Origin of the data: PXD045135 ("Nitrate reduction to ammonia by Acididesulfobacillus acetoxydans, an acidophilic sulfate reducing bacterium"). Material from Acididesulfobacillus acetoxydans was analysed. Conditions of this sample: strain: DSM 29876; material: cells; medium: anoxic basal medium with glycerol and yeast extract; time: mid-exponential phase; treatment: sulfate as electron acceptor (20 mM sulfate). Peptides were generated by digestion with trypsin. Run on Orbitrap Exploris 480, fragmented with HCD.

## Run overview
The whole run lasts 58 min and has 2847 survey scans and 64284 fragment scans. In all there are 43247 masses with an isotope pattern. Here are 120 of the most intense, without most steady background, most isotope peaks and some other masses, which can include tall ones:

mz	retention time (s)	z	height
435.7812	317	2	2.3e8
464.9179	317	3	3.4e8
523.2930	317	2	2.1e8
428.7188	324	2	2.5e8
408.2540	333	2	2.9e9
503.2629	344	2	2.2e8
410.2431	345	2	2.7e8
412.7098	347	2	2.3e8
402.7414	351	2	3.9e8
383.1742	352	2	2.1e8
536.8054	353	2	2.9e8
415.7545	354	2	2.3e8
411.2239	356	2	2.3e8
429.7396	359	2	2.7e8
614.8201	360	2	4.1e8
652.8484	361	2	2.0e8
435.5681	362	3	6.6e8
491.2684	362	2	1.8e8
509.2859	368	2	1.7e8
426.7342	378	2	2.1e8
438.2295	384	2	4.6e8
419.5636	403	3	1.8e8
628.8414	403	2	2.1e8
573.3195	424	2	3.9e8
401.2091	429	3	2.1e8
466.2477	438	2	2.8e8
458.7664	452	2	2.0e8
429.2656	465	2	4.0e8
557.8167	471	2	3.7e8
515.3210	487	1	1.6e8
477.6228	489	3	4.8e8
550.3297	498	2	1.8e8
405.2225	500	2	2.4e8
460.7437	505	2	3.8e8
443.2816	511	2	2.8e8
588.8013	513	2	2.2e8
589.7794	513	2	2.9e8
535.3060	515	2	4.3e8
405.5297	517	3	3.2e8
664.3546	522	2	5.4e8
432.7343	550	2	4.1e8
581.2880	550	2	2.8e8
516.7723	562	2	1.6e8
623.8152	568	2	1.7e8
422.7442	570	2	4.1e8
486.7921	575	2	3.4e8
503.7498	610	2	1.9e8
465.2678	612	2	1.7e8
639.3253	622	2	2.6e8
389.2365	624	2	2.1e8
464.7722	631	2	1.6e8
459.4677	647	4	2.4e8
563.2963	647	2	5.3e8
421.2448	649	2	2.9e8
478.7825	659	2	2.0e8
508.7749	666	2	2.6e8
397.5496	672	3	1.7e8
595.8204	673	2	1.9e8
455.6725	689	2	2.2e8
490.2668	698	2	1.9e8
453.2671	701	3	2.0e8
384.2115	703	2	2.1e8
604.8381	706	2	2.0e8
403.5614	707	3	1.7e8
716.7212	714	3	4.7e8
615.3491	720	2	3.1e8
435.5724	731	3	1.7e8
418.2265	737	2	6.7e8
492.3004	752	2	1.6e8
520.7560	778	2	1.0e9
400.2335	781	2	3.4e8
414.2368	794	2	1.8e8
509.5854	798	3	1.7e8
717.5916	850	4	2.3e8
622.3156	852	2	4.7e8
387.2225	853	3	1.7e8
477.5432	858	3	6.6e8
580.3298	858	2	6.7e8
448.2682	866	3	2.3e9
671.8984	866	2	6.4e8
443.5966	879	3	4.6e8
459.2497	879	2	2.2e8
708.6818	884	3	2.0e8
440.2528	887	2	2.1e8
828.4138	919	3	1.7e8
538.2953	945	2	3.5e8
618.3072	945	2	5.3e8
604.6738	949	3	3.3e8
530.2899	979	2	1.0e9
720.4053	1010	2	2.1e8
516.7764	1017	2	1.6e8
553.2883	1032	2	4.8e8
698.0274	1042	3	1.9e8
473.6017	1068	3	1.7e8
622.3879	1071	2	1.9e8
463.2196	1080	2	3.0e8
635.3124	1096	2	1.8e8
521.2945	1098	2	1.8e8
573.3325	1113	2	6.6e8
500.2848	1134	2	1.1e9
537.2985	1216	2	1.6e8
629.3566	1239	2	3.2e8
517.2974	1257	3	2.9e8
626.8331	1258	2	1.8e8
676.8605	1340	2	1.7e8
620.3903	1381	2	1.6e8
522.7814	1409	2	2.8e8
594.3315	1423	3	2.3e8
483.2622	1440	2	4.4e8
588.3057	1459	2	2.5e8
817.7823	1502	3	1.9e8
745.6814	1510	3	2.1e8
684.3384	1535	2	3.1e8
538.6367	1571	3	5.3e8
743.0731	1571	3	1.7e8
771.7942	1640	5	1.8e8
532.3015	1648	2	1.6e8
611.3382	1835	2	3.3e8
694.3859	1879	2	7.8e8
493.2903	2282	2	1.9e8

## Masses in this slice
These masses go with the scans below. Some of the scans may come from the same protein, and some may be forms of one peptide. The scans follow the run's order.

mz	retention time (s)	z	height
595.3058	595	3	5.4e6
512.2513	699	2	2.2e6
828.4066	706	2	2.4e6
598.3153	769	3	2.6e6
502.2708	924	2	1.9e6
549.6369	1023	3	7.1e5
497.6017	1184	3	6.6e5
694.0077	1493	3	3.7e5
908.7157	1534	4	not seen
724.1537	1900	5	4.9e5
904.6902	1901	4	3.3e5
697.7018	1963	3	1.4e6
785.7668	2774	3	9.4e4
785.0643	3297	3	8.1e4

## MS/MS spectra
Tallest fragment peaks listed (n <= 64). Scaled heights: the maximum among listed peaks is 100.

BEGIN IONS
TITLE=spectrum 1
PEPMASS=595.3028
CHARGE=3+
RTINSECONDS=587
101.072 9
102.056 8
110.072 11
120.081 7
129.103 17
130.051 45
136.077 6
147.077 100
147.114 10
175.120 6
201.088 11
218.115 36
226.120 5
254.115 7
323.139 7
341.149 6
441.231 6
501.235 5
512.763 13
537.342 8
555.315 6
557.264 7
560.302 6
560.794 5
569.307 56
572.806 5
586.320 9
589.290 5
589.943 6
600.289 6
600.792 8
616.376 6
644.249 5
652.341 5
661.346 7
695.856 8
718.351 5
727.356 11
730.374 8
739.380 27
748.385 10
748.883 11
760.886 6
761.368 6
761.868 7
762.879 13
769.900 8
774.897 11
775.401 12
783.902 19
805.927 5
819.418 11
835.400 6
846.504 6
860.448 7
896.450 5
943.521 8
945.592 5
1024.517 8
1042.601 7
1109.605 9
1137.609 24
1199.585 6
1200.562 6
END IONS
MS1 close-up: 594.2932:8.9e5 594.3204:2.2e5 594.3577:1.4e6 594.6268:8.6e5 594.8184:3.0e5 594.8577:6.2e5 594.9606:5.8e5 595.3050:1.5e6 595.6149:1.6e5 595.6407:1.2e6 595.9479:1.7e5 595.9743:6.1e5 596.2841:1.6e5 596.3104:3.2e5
Best hit: KNRAPAEEQLPSSSAAQ
ID confidence: strong, 90%
From: Uncharacterized protein (DEACI_2559, A0A8S0VXN0)
Peaks accounted for: 101.072 (Q immonium); 102.056 (E immonium); 130.051 (y_1-NH3); 147.077 (y_1); 201.088 (y_2-NH3); 218.115 (y_2); 226.120 (b_2-NH3); 501.235 (internal PSSSAA); 512.763 (b_9²⁺); 560.302 (b_10-H2O²⁺); 560.794 (b_10-NH3²⁺); 569.307 (b_10²⁺); 652.341 (b_12-H2O²⁺); 661.346 (b_12²⁺); 695.856 (b_13-H2O²⁺); 739.380 (b_14-H2O²⁺); 748.385 (b_14²⁺); 748.883 (b_14²⁺+i); 762.879 (y_15-NH3²⁺); 774.897 (b_15-H2O²⁺); 775.401 (b_15-NH3²⁺); 783.902 (b_15²⁺); 819.418 (b_16²⁺); 896.450 (b_8); 1024.517 (b_9); 1109.605 (a_10); 1137.609 (b_10); 1200.562 (y_12-NH3)

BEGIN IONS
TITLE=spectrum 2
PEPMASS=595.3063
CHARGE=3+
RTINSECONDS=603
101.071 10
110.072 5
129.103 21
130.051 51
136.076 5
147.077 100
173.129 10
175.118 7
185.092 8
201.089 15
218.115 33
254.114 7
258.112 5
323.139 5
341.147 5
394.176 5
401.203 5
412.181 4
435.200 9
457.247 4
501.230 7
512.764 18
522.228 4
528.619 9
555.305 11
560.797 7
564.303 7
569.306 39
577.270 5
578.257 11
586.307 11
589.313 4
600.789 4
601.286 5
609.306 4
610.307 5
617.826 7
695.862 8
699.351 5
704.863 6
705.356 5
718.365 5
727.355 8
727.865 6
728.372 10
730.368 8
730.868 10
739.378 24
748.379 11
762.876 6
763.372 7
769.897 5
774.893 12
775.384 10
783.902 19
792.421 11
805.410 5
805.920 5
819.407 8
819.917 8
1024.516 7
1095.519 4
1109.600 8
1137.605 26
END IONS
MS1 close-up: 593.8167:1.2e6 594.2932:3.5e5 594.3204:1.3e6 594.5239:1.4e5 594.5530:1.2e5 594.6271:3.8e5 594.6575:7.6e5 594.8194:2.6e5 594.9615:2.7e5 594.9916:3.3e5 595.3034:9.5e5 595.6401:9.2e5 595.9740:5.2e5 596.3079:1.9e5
The same precursor as scan 1 and at about the same time. The peaks in common include that scan's b_9²⁺, b_10, b_10²⁺, b_14²⁺, b_15²⁺, b_16²⁺, y_1 and y_2.
Best hit: KNRAPAEEQLPSSSAAQ
ID confidence: strong, 90%
From: Uncharacterized protein (DEACI_2559, A0A8S0VXN0)
Peaks accounted for: 101.071 (Q immonium); 130.051 (y_1-NH3); 147.077 (y_1); 185.092 (internal PS); 201.089 (y_2-NH3); 218.115 (y_2); 258.112 (internal EQ); 501.230 (internal PSSSAA); 512.764 (b_9²⁺); 560.797 (b_10-NH3²⁺); 569.306 (b_10²⁺); 617.826 (b_11²⁺); 695.862 (b_13-H2O²⁺); 704.863 (b_13²⁺); 739.378 (b_14-H2O²⁺); 748.379 (b_14²⁺); 762.876 (y_15-NH3²⁺); 763.372 (y_15-NH3²⁺+i); 774.893 (b_15-H2O²⁺); 775.384 (b_15-NH3²⁺); 783.902 (b_15²⁺); 819.407 (b_16²⁺); 1024.516 (b_9); 1137.605 (b_10)

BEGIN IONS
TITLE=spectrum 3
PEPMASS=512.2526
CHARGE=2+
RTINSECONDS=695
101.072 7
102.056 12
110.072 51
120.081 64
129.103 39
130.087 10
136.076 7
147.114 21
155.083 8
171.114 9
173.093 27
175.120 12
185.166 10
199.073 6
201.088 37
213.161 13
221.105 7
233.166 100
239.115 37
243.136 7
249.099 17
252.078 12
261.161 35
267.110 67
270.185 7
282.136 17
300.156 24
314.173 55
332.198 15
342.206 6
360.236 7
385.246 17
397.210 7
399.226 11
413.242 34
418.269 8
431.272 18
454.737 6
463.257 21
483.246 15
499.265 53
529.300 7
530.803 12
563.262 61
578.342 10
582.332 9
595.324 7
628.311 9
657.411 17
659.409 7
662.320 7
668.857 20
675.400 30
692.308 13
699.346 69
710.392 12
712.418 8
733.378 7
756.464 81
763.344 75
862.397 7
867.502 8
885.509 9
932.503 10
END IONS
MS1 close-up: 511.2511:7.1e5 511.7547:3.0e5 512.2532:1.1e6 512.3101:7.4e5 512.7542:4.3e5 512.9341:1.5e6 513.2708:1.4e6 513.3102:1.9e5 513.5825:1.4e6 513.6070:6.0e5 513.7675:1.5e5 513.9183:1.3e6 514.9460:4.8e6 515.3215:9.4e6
Best hit: FIAEPGSM[Oxidation]R
ID confidence: very strong, 98%
From: Acylase ACY 1 (DEACI_1130, A0A8S0XVS0)
Peaks accounted for: 102.056 (E immonium); 120.081 (F immonium); 175.120 (y_1); 233.166 (a_2); 261.161 (b_2); 282.136 (y_5²⁺); 314.173 (internal IAE); 332.198 (b_3); 499.265 (y_5-CH4SO); 563.262 (y_5); 628.311 (y_6-CH4SO); 692.308 (y_6); 699.346 (y_7-CH4SO); 763.344 (y_7)
Apparently also in the isolation window: AEFEKEQPFAGKR [z=3] - 201.088 (b_2); 360.236 (y_3); 431.272 (y_4); 578.342 (y_5); 675.400 (y_6); 862.397 (b_7); 932.503 (y_8)

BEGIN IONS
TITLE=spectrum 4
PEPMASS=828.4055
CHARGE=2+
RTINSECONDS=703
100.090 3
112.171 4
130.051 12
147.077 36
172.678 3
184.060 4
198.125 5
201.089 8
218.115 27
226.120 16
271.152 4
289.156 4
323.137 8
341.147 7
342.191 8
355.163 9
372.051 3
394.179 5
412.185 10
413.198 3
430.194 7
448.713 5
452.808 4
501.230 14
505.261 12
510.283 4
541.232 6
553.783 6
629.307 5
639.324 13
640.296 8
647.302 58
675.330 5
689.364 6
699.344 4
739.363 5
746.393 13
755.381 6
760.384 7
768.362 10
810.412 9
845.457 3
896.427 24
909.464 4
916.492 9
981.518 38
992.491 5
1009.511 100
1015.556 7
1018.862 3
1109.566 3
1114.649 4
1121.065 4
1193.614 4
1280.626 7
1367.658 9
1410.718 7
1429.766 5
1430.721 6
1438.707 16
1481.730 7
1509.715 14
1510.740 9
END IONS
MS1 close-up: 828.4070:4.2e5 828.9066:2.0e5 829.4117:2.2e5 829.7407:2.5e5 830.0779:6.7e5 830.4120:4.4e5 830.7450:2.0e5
Against scan 1, this peptide measures about 128.09 Da lighter. The peaks in common include scan 1's y_1 and y_2. Moved by the same mass, divided by the ion's charge: scan 1's b_8 to 768.362 (b_7 here), b_9 to 896.427 (b_8 here), b_9²⁺ to 448.713 (b_8²⁺ here), b_10 to 1009.511 (b_9 here), b_10²⁺ to 505.261 (b_9²⁺ here).
Best hit: NRAPAEEQLPSSSAAQ
ID confidence: very strong, 99%
From: Uncharacterized protein (DEACI_2559, A0A8S0VXN0)
Peaks accounted for: 130.051 (y_1-NH3); 147.077 (y_1); 201.089 (y_2-NH3); 218.115 (y_2); 271.152 (b_2); 289.156 (y_3); 342.191 (b_3); 430.194 (internal PSSSA); 448.713 (b_8²⁺); 501.230 (internal PSSSAA); 505.261 (b_9²⁺); 510.283 (b_5); 553.783 (b_10²⁺); 639.324 (b_6); 647.302 (y_7); 675.330 (b_13-H2O²⁺); 755.381 (b_15²⁺); 760.384 (y_8); 768.362 (b_7); 896.427 (b_8); 981.518 (a_9); 992.491 (b_9-NH3); 1009.511 (b_9); 1193.614 (b_11); 1280.626 (b_12); 1367.658 (b_13); 1438.707 (b_14); 1509.715 (b_15)

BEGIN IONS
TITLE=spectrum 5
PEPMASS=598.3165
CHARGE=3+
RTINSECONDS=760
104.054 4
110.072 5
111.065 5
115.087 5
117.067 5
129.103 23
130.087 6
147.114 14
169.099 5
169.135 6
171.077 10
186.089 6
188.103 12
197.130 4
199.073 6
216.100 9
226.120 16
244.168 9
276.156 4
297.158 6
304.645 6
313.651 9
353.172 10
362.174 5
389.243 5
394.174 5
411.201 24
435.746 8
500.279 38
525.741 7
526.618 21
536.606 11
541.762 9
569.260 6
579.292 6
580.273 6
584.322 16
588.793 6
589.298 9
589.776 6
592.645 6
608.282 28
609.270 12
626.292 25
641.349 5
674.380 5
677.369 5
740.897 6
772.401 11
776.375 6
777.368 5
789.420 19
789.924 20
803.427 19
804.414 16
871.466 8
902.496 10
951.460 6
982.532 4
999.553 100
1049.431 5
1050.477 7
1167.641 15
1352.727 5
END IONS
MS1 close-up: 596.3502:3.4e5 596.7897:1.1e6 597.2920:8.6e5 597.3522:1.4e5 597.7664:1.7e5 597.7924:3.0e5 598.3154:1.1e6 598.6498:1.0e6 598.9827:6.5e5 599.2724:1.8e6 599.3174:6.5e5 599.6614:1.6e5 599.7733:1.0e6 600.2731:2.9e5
Best hit: QSPQANPAPVEEIREK
ID confidence: very strong, 99%
From: Uncharacterized protein (DEACI_2559, A0A8S0VXN0)
Peaks accounted for: 129.103 (y_1-H2O); 130.087 (y_1-NH3); 147.114 (y_1); 169.099 (internal PA); 169.135 (internal PV-CO); 186.089 (internal AN); 188.103 (a_2); 197.130 (internal PV); 199.073 (b_2-NH3); 216.100 (b_2); 226.120 (internal PQ); 276.156 (y_2); 297.158 (internal PQA); 411.201 (internal PQAN); 500.279 (y_8²⁺); 526.618 (y_14³⁺); 579.292 (internal PQANPA); 584.322 (y_10²⁺); 592.645 (precursor-NH3³⁺); 608.282 (b_6-H2O); 609.270 (b_6-NH3); 626.292 (b_6); 641.349 (y_11²⁺); 674.380 (y_5); 740.897 (y_13²⁺); 776.375 (b_8-H2O); 777.368 (b_8-NH3); 789.420 (y_14²⁺); 789.924 (y_14²⁺+i); 803.427 (y_6); 902.496 (y_7); 982.532 (y_8-NH3); 999.553 (y_8); 1167.641 (y_10); 1352.727 (y_12)

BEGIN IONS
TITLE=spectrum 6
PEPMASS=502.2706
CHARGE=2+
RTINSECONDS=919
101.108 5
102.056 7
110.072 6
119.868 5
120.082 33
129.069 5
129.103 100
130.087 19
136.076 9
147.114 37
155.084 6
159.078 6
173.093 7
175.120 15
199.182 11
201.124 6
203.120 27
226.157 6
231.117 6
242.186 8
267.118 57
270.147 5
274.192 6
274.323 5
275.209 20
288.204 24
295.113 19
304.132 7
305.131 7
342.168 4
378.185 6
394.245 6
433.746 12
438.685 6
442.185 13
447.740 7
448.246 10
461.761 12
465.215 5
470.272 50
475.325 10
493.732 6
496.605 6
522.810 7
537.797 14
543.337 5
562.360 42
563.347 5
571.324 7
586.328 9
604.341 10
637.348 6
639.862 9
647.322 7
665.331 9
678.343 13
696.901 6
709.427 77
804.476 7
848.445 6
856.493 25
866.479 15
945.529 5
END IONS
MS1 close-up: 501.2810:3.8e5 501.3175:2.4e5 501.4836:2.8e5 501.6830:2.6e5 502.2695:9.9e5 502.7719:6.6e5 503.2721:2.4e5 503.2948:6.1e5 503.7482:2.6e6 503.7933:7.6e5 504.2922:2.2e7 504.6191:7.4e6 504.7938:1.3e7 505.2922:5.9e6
Best hit: M[Oxidation]FFSSLKK
ID confidence: very strong, 99%
From: Uncharacterized protein (DEACI_2559, A0A8S0VXN0)
Peaks accounted for: 101.108 (K immonium); 120.082 (F immonium); 129.103 (y_1-H2O); 130.087 (y_1-NH3); 147.114 (y_1); 267.118 (a_2); 275.209 (y_2); 295.113 (b_2); 378.185 (b_3-CH4SO); 442.185 (b_3); 465.215 (b_4-CH4SO); 470.272 (precursor-CH4SO²⁺); 475.325 (y_4); 562.360 (y_5); 665.331 (b_6-CH4SO); 709.427 (y_6); 856.493 (y_7)

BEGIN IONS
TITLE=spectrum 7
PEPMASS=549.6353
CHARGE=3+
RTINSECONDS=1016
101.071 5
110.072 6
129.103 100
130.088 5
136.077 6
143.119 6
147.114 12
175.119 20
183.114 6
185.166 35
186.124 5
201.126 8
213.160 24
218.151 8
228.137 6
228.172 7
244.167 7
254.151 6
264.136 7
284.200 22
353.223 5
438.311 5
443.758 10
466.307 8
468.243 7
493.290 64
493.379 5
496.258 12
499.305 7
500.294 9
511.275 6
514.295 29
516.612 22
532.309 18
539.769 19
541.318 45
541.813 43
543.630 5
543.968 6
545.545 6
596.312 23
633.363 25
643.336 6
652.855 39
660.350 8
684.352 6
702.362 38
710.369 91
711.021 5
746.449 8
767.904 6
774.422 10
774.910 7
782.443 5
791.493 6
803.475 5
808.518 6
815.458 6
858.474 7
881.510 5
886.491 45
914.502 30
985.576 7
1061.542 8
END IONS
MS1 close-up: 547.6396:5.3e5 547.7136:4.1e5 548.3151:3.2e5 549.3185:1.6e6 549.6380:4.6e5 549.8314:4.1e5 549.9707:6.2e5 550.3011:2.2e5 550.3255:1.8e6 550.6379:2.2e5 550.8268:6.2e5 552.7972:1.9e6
Best hit: VKDLLSPAYAEERR
ID confidence: very strong, 99%
From: Acylase ACY 1 (DEACI_1130, A0A8S0XVS0)
Peaks accounted for: 136.077 (Y immonium); 175.119 (y_1); 228.172 (b_2); 496.258 (y_8²⁺); 516.612 (y_13³⁺); 539.769 (y_9²⁺); 543.630 (precursor-H2O³⁺); 543.968 (precursor-NH3³⁺); 596.312 (y_10²⁺); 652.855 (y_11²⁺); 660.350 (y_5); 710.369 (y_12²⁺); 774.422 (y_13²⁺)

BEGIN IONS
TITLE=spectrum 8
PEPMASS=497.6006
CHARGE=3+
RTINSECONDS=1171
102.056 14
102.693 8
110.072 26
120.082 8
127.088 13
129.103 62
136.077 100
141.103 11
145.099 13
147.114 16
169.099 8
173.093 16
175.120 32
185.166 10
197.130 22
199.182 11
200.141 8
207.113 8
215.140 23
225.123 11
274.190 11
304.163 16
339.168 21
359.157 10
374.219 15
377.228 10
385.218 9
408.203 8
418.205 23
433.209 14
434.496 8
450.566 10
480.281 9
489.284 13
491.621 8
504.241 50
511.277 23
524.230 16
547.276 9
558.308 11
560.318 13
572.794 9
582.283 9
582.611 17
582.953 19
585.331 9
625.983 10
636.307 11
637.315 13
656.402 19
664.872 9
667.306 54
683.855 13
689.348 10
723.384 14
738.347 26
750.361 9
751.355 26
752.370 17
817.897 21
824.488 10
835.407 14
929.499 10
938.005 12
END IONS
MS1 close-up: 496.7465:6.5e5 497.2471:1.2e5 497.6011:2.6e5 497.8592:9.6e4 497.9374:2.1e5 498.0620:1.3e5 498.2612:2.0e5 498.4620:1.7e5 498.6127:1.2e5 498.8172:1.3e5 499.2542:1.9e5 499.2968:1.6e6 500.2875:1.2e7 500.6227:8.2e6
Against scan 7, this peptide measures about 156.10 Da lighter. Shared peaks include scan 7's y_1. Shifted by that mass, divided by the ion's charge: that scan's y_5 to 504.241 (y_4 here), y_8²⁺ to 418.205 (y_7²⁺ here).
Best hit: VKDLLSPAYAEER
ID confidence: very strong, 98%
From: Acylase ACY 1 (DEACI_1130, A0A8S0XVS0)
Peaks accounted for: 102.056 (E immonium); 136.077 (Y immonium); 175.120 (y_1); 304.163 (y_2); 377.228 (b_7²⁺); 418.205 (y_7²⁺); 433.209 (y_3); 504.241 (y_4); 656.402 (b_6); 667.306 (y_5); 738.347 (y_6); 824.488 (b_8); 835.407 (y_7)

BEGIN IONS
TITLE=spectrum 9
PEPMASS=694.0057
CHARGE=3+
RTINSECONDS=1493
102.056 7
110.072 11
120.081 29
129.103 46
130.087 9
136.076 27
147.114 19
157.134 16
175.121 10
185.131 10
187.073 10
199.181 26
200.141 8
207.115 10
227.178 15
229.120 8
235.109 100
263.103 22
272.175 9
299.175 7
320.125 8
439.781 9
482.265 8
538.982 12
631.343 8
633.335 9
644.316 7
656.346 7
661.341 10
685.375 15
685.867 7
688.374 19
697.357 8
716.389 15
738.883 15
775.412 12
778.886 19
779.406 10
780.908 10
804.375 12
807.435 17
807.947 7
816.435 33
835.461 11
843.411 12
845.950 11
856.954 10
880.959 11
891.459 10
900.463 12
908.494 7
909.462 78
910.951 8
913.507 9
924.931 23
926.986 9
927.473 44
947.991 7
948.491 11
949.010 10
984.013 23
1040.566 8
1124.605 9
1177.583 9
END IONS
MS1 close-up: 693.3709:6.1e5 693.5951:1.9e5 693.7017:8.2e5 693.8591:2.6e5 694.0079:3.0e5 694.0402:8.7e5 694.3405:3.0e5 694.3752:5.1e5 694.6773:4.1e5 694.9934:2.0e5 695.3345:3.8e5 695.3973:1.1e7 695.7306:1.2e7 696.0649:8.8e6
Best hit: DFGEAEGLHTLANKDFSTK
ID confidence: very strong, 99%
From: Substrate binding domain of ABC-type glycine betaine transport system (DEACI_1259, A0A8S0XB02)
Peaks accounted for: 102.056 (E immonium); 110.072 (H immonium); 120.081 (F immonium); 129.103 (y_1-H2O); 130.087 (y_1-NH3); 147.114 (y_1); 235.109 (a_2); 263.103 (b_2); 299.175 (internal LAN); 320.125 (b_3); 482.265 (y_4); 631.343 (y_11²⁺); 716.389 (y_13²⁺); 780.908 (y_14²⁺); 807.435 (y_15-H2O²⁺); 816.435 (y_15²⁺); 880.959 (y_16²⁺); 900.463 (y_17-H2O²⁺); 909.462 (y_17²⁺); 1124.605 (y_10)

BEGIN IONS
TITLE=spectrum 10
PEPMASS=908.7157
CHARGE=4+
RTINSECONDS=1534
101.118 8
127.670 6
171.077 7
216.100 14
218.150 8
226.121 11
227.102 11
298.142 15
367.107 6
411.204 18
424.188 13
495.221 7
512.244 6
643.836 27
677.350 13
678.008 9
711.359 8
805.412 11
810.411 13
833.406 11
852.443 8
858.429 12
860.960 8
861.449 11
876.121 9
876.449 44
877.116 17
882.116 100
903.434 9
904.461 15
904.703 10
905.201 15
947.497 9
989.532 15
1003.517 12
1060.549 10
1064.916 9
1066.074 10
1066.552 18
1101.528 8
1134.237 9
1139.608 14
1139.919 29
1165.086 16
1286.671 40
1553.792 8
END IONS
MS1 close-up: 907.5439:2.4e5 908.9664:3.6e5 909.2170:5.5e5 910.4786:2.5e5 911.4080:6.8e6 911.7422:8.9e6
Best hit: QSPQANPAPVEEIREKTNGEVAPEALAQTASAEAK
ID confidence: strong, 90%
From: Uncharacterized protein (DEACI_2559, A0A8S0VXN0)
Peaks accounted for: 216.100 (b_2); 218.150 (y_2); 298.142 (internal APE); 411.204 (internal PQAN); 424.188 (b_4-NH3); 495.221 (b_5-NH3); 512.244 (b_5); 643.836 (y_13²⁺); 677.350 (y_7); 805.412 (y_8); 858.429 (y_9-H2O); 876.449 (y_9); 904.461 (precursor-NH3⁴⁺); 989.532 (y_10); 1060.549 (y_11); 1101.528 (b_11-H2O); 1139.608 (y_33³⁺); 1165.086 (b_22-NH3²⁺); 1286.671 (y_13)

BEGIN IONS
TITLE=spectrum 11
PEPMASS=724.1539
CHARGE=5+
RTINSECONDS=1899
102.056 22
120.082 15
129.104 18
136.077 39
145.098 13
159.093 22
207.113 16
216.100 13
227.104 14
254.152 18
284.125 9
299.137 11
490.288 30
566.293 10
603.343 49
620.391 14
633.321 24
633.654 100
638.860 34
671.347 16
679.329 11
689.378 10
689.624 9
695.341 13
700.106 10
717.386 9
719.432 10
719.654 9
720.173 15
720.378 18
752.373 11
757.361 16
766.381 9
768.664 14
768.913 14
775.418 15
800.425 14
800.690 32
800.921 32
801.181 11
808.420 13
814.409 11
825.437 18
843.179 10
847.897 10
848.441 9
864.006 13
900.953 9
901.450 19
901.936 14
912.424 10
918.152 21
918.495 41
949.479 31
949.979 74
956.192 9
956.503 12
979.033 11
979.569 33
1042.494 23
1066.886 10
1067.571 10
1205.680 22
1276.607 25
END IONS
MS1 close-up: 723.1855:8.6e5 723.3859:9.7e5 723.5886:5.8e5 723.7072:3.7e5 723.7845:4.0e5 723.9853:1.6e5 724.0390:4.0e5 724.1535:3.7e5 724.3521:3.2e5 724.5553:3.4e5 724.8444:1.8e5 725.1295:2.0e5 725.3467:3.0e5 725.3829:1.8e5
Best hit: LFHKQEGYAGPESSYENESWAPEPYVGLFRK with an M+1 precursor
ID confidence: strong, 85%
Alternative assignments: LFHKQEGYAGPESSYEN[Deamidated]ESWAPEPYVGLFRK (very weak, 5%)
Deamidation and a 13C precursor both add about 1 Da.
From: Uncharacterized protein (DEACI_2559, A0A8S0VXN0)
Fragments explained for the leading candidate: 102.056 (E immonium); 120.082 (F immonium); 129.104 (y_1-H2O); 136.077 (Y immonium); 159.093 (W immonium); 284.125 (internal GPE); 490.288 (y_8²⁺); 566.293 (b_10²⁺); 603.343 (y_10²⁺); 620.391 (y_5); 638.860 (y_11²⁺); 679.329 (b_12²⁺); 757.361 (b_14-H2O²⁺); 766.381 (b_6-NH3); 775.418 (y_13²⁺); 847.897 (b_15²⁺); 912.424 (b_16²⁺); 979.569 (y_8); 1205.680 (y_10)

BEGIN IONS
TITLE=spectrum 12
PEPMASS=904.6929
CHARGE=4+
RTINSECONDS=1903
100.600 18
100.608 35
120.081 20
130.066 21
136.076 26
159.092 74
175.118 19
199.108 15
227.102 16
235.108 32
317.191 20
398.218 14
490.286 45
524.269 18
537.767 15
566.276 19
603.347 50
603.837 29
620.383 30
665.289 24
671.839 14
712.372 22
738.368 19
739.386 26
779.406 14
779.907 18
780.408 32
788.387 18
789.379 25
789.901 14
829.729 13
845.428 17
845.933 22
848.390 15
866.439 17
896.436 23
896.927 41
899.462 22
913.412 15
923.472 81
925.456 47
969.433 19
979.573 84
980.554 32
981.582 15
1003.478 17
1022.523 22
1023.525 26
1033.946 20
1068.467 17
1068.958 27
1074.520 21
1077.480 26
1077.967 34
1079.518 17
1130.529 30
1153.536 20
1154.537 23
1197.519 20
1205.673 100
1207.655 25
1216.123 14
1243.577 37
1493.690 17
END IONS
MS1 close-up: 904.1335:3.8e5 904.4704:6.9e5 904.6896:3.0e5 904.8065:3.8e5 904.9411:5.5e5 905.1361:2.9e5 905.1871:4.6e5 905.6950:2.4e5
Best hit: LFHKQEGYAGPESSYENESWAPEPYVGLFRK
ID confidence: strong, 90%
From: Uncharacterized protein (DEACI_2559, A0A8S0VXN0)
Peaks accounted for: 120.081 (F immonium); 136.076 (Y immonium); 159.092 (W immonium); 398.218 (b_3); 490.286 (y_8²⁺); 537.767 (b_9²⁺); 566.276 (b_10²⁺); 603.347 (y_10²⁺); 620.383 (y_5); 969.433 (b_17²⁺); 979.573 (y_8); 1003.478 (b_8); 1033.946 (b_18²⁺); 1068.467 (b_19-H2O²⁺); 1068.958 (b_19-NH3²⁺); 1074.520 (b_9); 1077.480 (b_19²⁺); 1197.519 (b_21-NH3²⁺); 1205.673 (y_10)

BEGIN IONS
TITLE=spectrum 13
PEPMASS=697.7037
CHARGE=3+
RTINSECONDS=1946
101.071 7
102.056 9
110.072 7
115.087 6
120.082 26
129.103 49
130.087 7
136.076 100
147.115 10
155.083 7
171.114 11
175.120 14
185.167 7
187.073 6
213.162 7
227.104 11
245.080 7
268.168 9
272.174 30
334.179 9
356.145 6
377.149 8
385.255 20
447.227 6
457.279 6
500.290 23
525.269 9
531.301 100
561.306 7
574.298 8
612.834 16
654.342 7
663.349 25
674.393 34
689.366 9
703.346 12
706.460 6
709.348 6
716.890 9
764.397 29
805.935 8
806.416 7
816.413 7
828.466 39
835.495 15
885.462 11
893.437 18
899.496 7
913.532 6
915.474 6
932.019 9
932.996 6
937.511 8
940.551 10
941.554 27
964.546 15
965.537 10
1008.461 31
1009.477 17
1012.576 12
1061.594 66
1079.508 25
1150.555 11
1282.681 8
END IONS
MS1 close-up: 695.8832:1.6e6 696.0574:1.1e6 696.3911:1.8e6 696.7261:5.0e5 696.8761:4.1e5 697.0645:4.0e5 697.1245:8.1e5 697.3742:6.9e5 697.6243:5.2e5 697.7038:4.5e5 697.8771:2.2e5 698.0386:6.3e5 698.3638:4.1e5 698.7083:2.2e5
Best hit: KVEGFLPGLAADETYDIPR
ID confidence: very strong, 99%
From: 4Fe-4S ferredoxin iron-sulfur binding domain protein (DEACI_2581, A0A8S0WZM8)
Peaks accounted for: 102.056 (E immonium); 120.082 (F immonium); 136.076 (Y immonium); 155.083 (internal PG); 175.120 (y_1); 187.073 (internal EG); 245.080 (internal DE); 268.168 (internal LPG); 272.174 (y_2); 385.255 (y_3); 447.227 (y_7²⁺); 500.290 (y_4); 525.269 (internal PGLAAD); 561.306 (b_5); 663.349 (y_5); 674.393 (b_6); 709.348 (y_13²⁺); 764.397 (y_6); 828.466 (b_8); 893.437 (y_7); 941.554 (b_9); 1008.461 (y_8); 1012.576 (b_10); 1079.508 (y_9); 1150.555 (y_10)
Apparently also in the isolation window: LGYPEEYALLVK [z=2] - 147.115 (y_1); 171.114 (b_2); 334.179 (b_3); 835.495 (y_7); 964.546 (y_8); 1061.594 (y_9)

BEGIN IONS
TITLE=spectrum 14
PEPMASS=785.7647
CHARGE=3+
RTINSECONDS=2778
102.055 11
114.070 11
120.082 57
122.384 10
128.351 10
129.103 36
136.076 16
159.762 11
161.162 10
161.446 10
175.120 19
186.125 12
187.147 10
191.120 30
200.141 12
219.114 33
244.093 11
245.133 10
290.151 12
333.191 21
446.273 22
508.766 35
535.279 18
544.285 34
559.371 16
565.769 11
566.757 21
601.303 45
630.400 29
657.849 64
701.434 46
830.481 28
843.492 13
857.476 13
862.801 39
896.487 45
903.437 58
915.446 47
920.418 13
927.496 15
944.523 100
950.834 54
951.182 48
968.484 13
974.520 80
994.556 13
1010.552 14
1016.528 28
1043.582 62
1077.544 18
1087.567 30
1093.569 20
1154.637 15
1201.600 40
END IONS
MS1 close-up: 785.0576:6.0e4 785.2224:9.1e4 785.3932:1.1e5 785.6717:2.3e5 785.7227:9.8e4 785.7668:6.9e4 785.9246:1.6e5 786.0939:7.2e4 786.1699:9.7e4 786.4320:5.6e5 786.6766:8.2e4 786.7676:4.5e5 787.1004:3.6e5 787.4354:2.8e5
Best hit: no confident match
Seems to contain ions of: RTPGFTGADLANLVNEAALLSAR [z=3] - 175.120 (y_1); 333.191 (y_3); 446.273 (y_4); 701.434 (y_7); 903.437 (b_9); 1043.582 (y_10); 1201.600 (b_12)

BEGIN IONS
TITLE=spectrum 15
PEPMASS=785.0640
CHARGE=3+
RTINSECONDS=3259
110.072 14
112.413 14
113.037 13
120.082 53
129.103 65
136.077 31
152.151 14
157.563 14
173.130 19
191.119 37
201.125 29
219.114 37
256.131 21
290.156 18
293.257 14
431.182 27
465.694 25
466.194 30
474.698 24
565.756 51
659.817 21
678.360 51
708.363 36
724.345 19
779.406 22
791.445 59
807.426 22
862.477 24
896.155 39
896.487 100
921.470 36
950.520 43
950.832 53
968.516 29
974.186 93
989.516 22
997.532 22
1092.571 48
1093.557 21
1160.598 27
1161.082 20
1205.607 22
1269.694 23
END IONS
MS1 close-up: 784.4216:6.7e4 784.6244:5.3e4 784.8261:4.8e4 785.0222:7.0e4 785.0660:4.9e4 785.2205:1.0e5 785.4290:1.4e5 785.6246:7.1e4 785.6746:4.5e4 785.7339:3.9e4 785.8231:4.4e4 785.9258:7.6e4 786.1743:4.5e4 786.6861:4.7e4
Best hit: unidentified

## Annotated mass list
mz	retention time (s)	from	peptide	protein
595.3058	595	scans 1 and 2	KNRAPAEEQLPSSSAAQ	Uncharacterized protein (A0A8S0VXN0)
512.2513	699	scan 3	FIAEPGSM[Oxidation]R	Acylase ACY 1 (A0A8S0XVS0)
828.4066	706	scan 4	NRAPAEEQLPSSSAAQ	Uncharacterized protein (A0A8S0VXN0)
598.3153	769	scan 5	QSPQANPAPVEEIREK	Uncharacterized protein (A0A8S0VXN0)
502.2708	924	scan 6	M[Oxidation]FFSSLKK	Uncharacterized protein (A0A8S0VXN0)
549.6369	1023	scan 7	VKDLLSPAYAEERR	Acylase ACY 1 (A0A8S0XVS0)
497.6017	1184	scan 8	VKDLLSPAYAEER	Acylase ACY 1 (A0A8S0XVS0)
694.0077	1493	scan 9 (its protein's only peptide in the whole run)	DFGEAEGLHTLANKDFSTK	Substrate binding domain of ABC-type glycine betaine transport system (A0A8S0XB02) (rests on one peptide)
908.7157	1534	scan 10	QSPQANPAPVEEIREKTNGEVAPEALAQTASAEAK	Uncharacterized protein (A0A8S0VXN0)
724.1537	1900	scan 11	LFHKQEGYAGPESSYENESWAPEPYVGLFRK with an M+1 precursor	Uncharacterized protein (A0A8S0VXN0)
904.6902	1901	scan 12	LFHKQEGYAGPESSYENESWAPEPYVGLFRK	Uncharacterized protein (A0A8S0VXN0)
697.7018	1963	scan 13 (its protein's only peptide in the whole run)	KVEGFLPGLAADETYDIPR	4Fe-4S ferredoxin iron-sulfur binding domain protein (A0A8S0WZM8) (rests on one peptide)
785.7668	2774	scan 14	no label	-
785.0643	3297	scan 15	no label	-

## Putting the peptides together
- Scans 1, 2, 4, 5, 6, 10, 11 and 12: 6 peptides of Uncharacterized protein (DEACI_2559, A0A8S0VXN0). These scans cover residues 1-8, 16-50 and 72-118 of its 118 residues.
- Scans 3, 7 and 8: 3 peptides of Acylase ACY 1 (DEACI_1130, A0A8S0XVS0). These scans cover residues 311-319 and 322-335 of its 535 residues.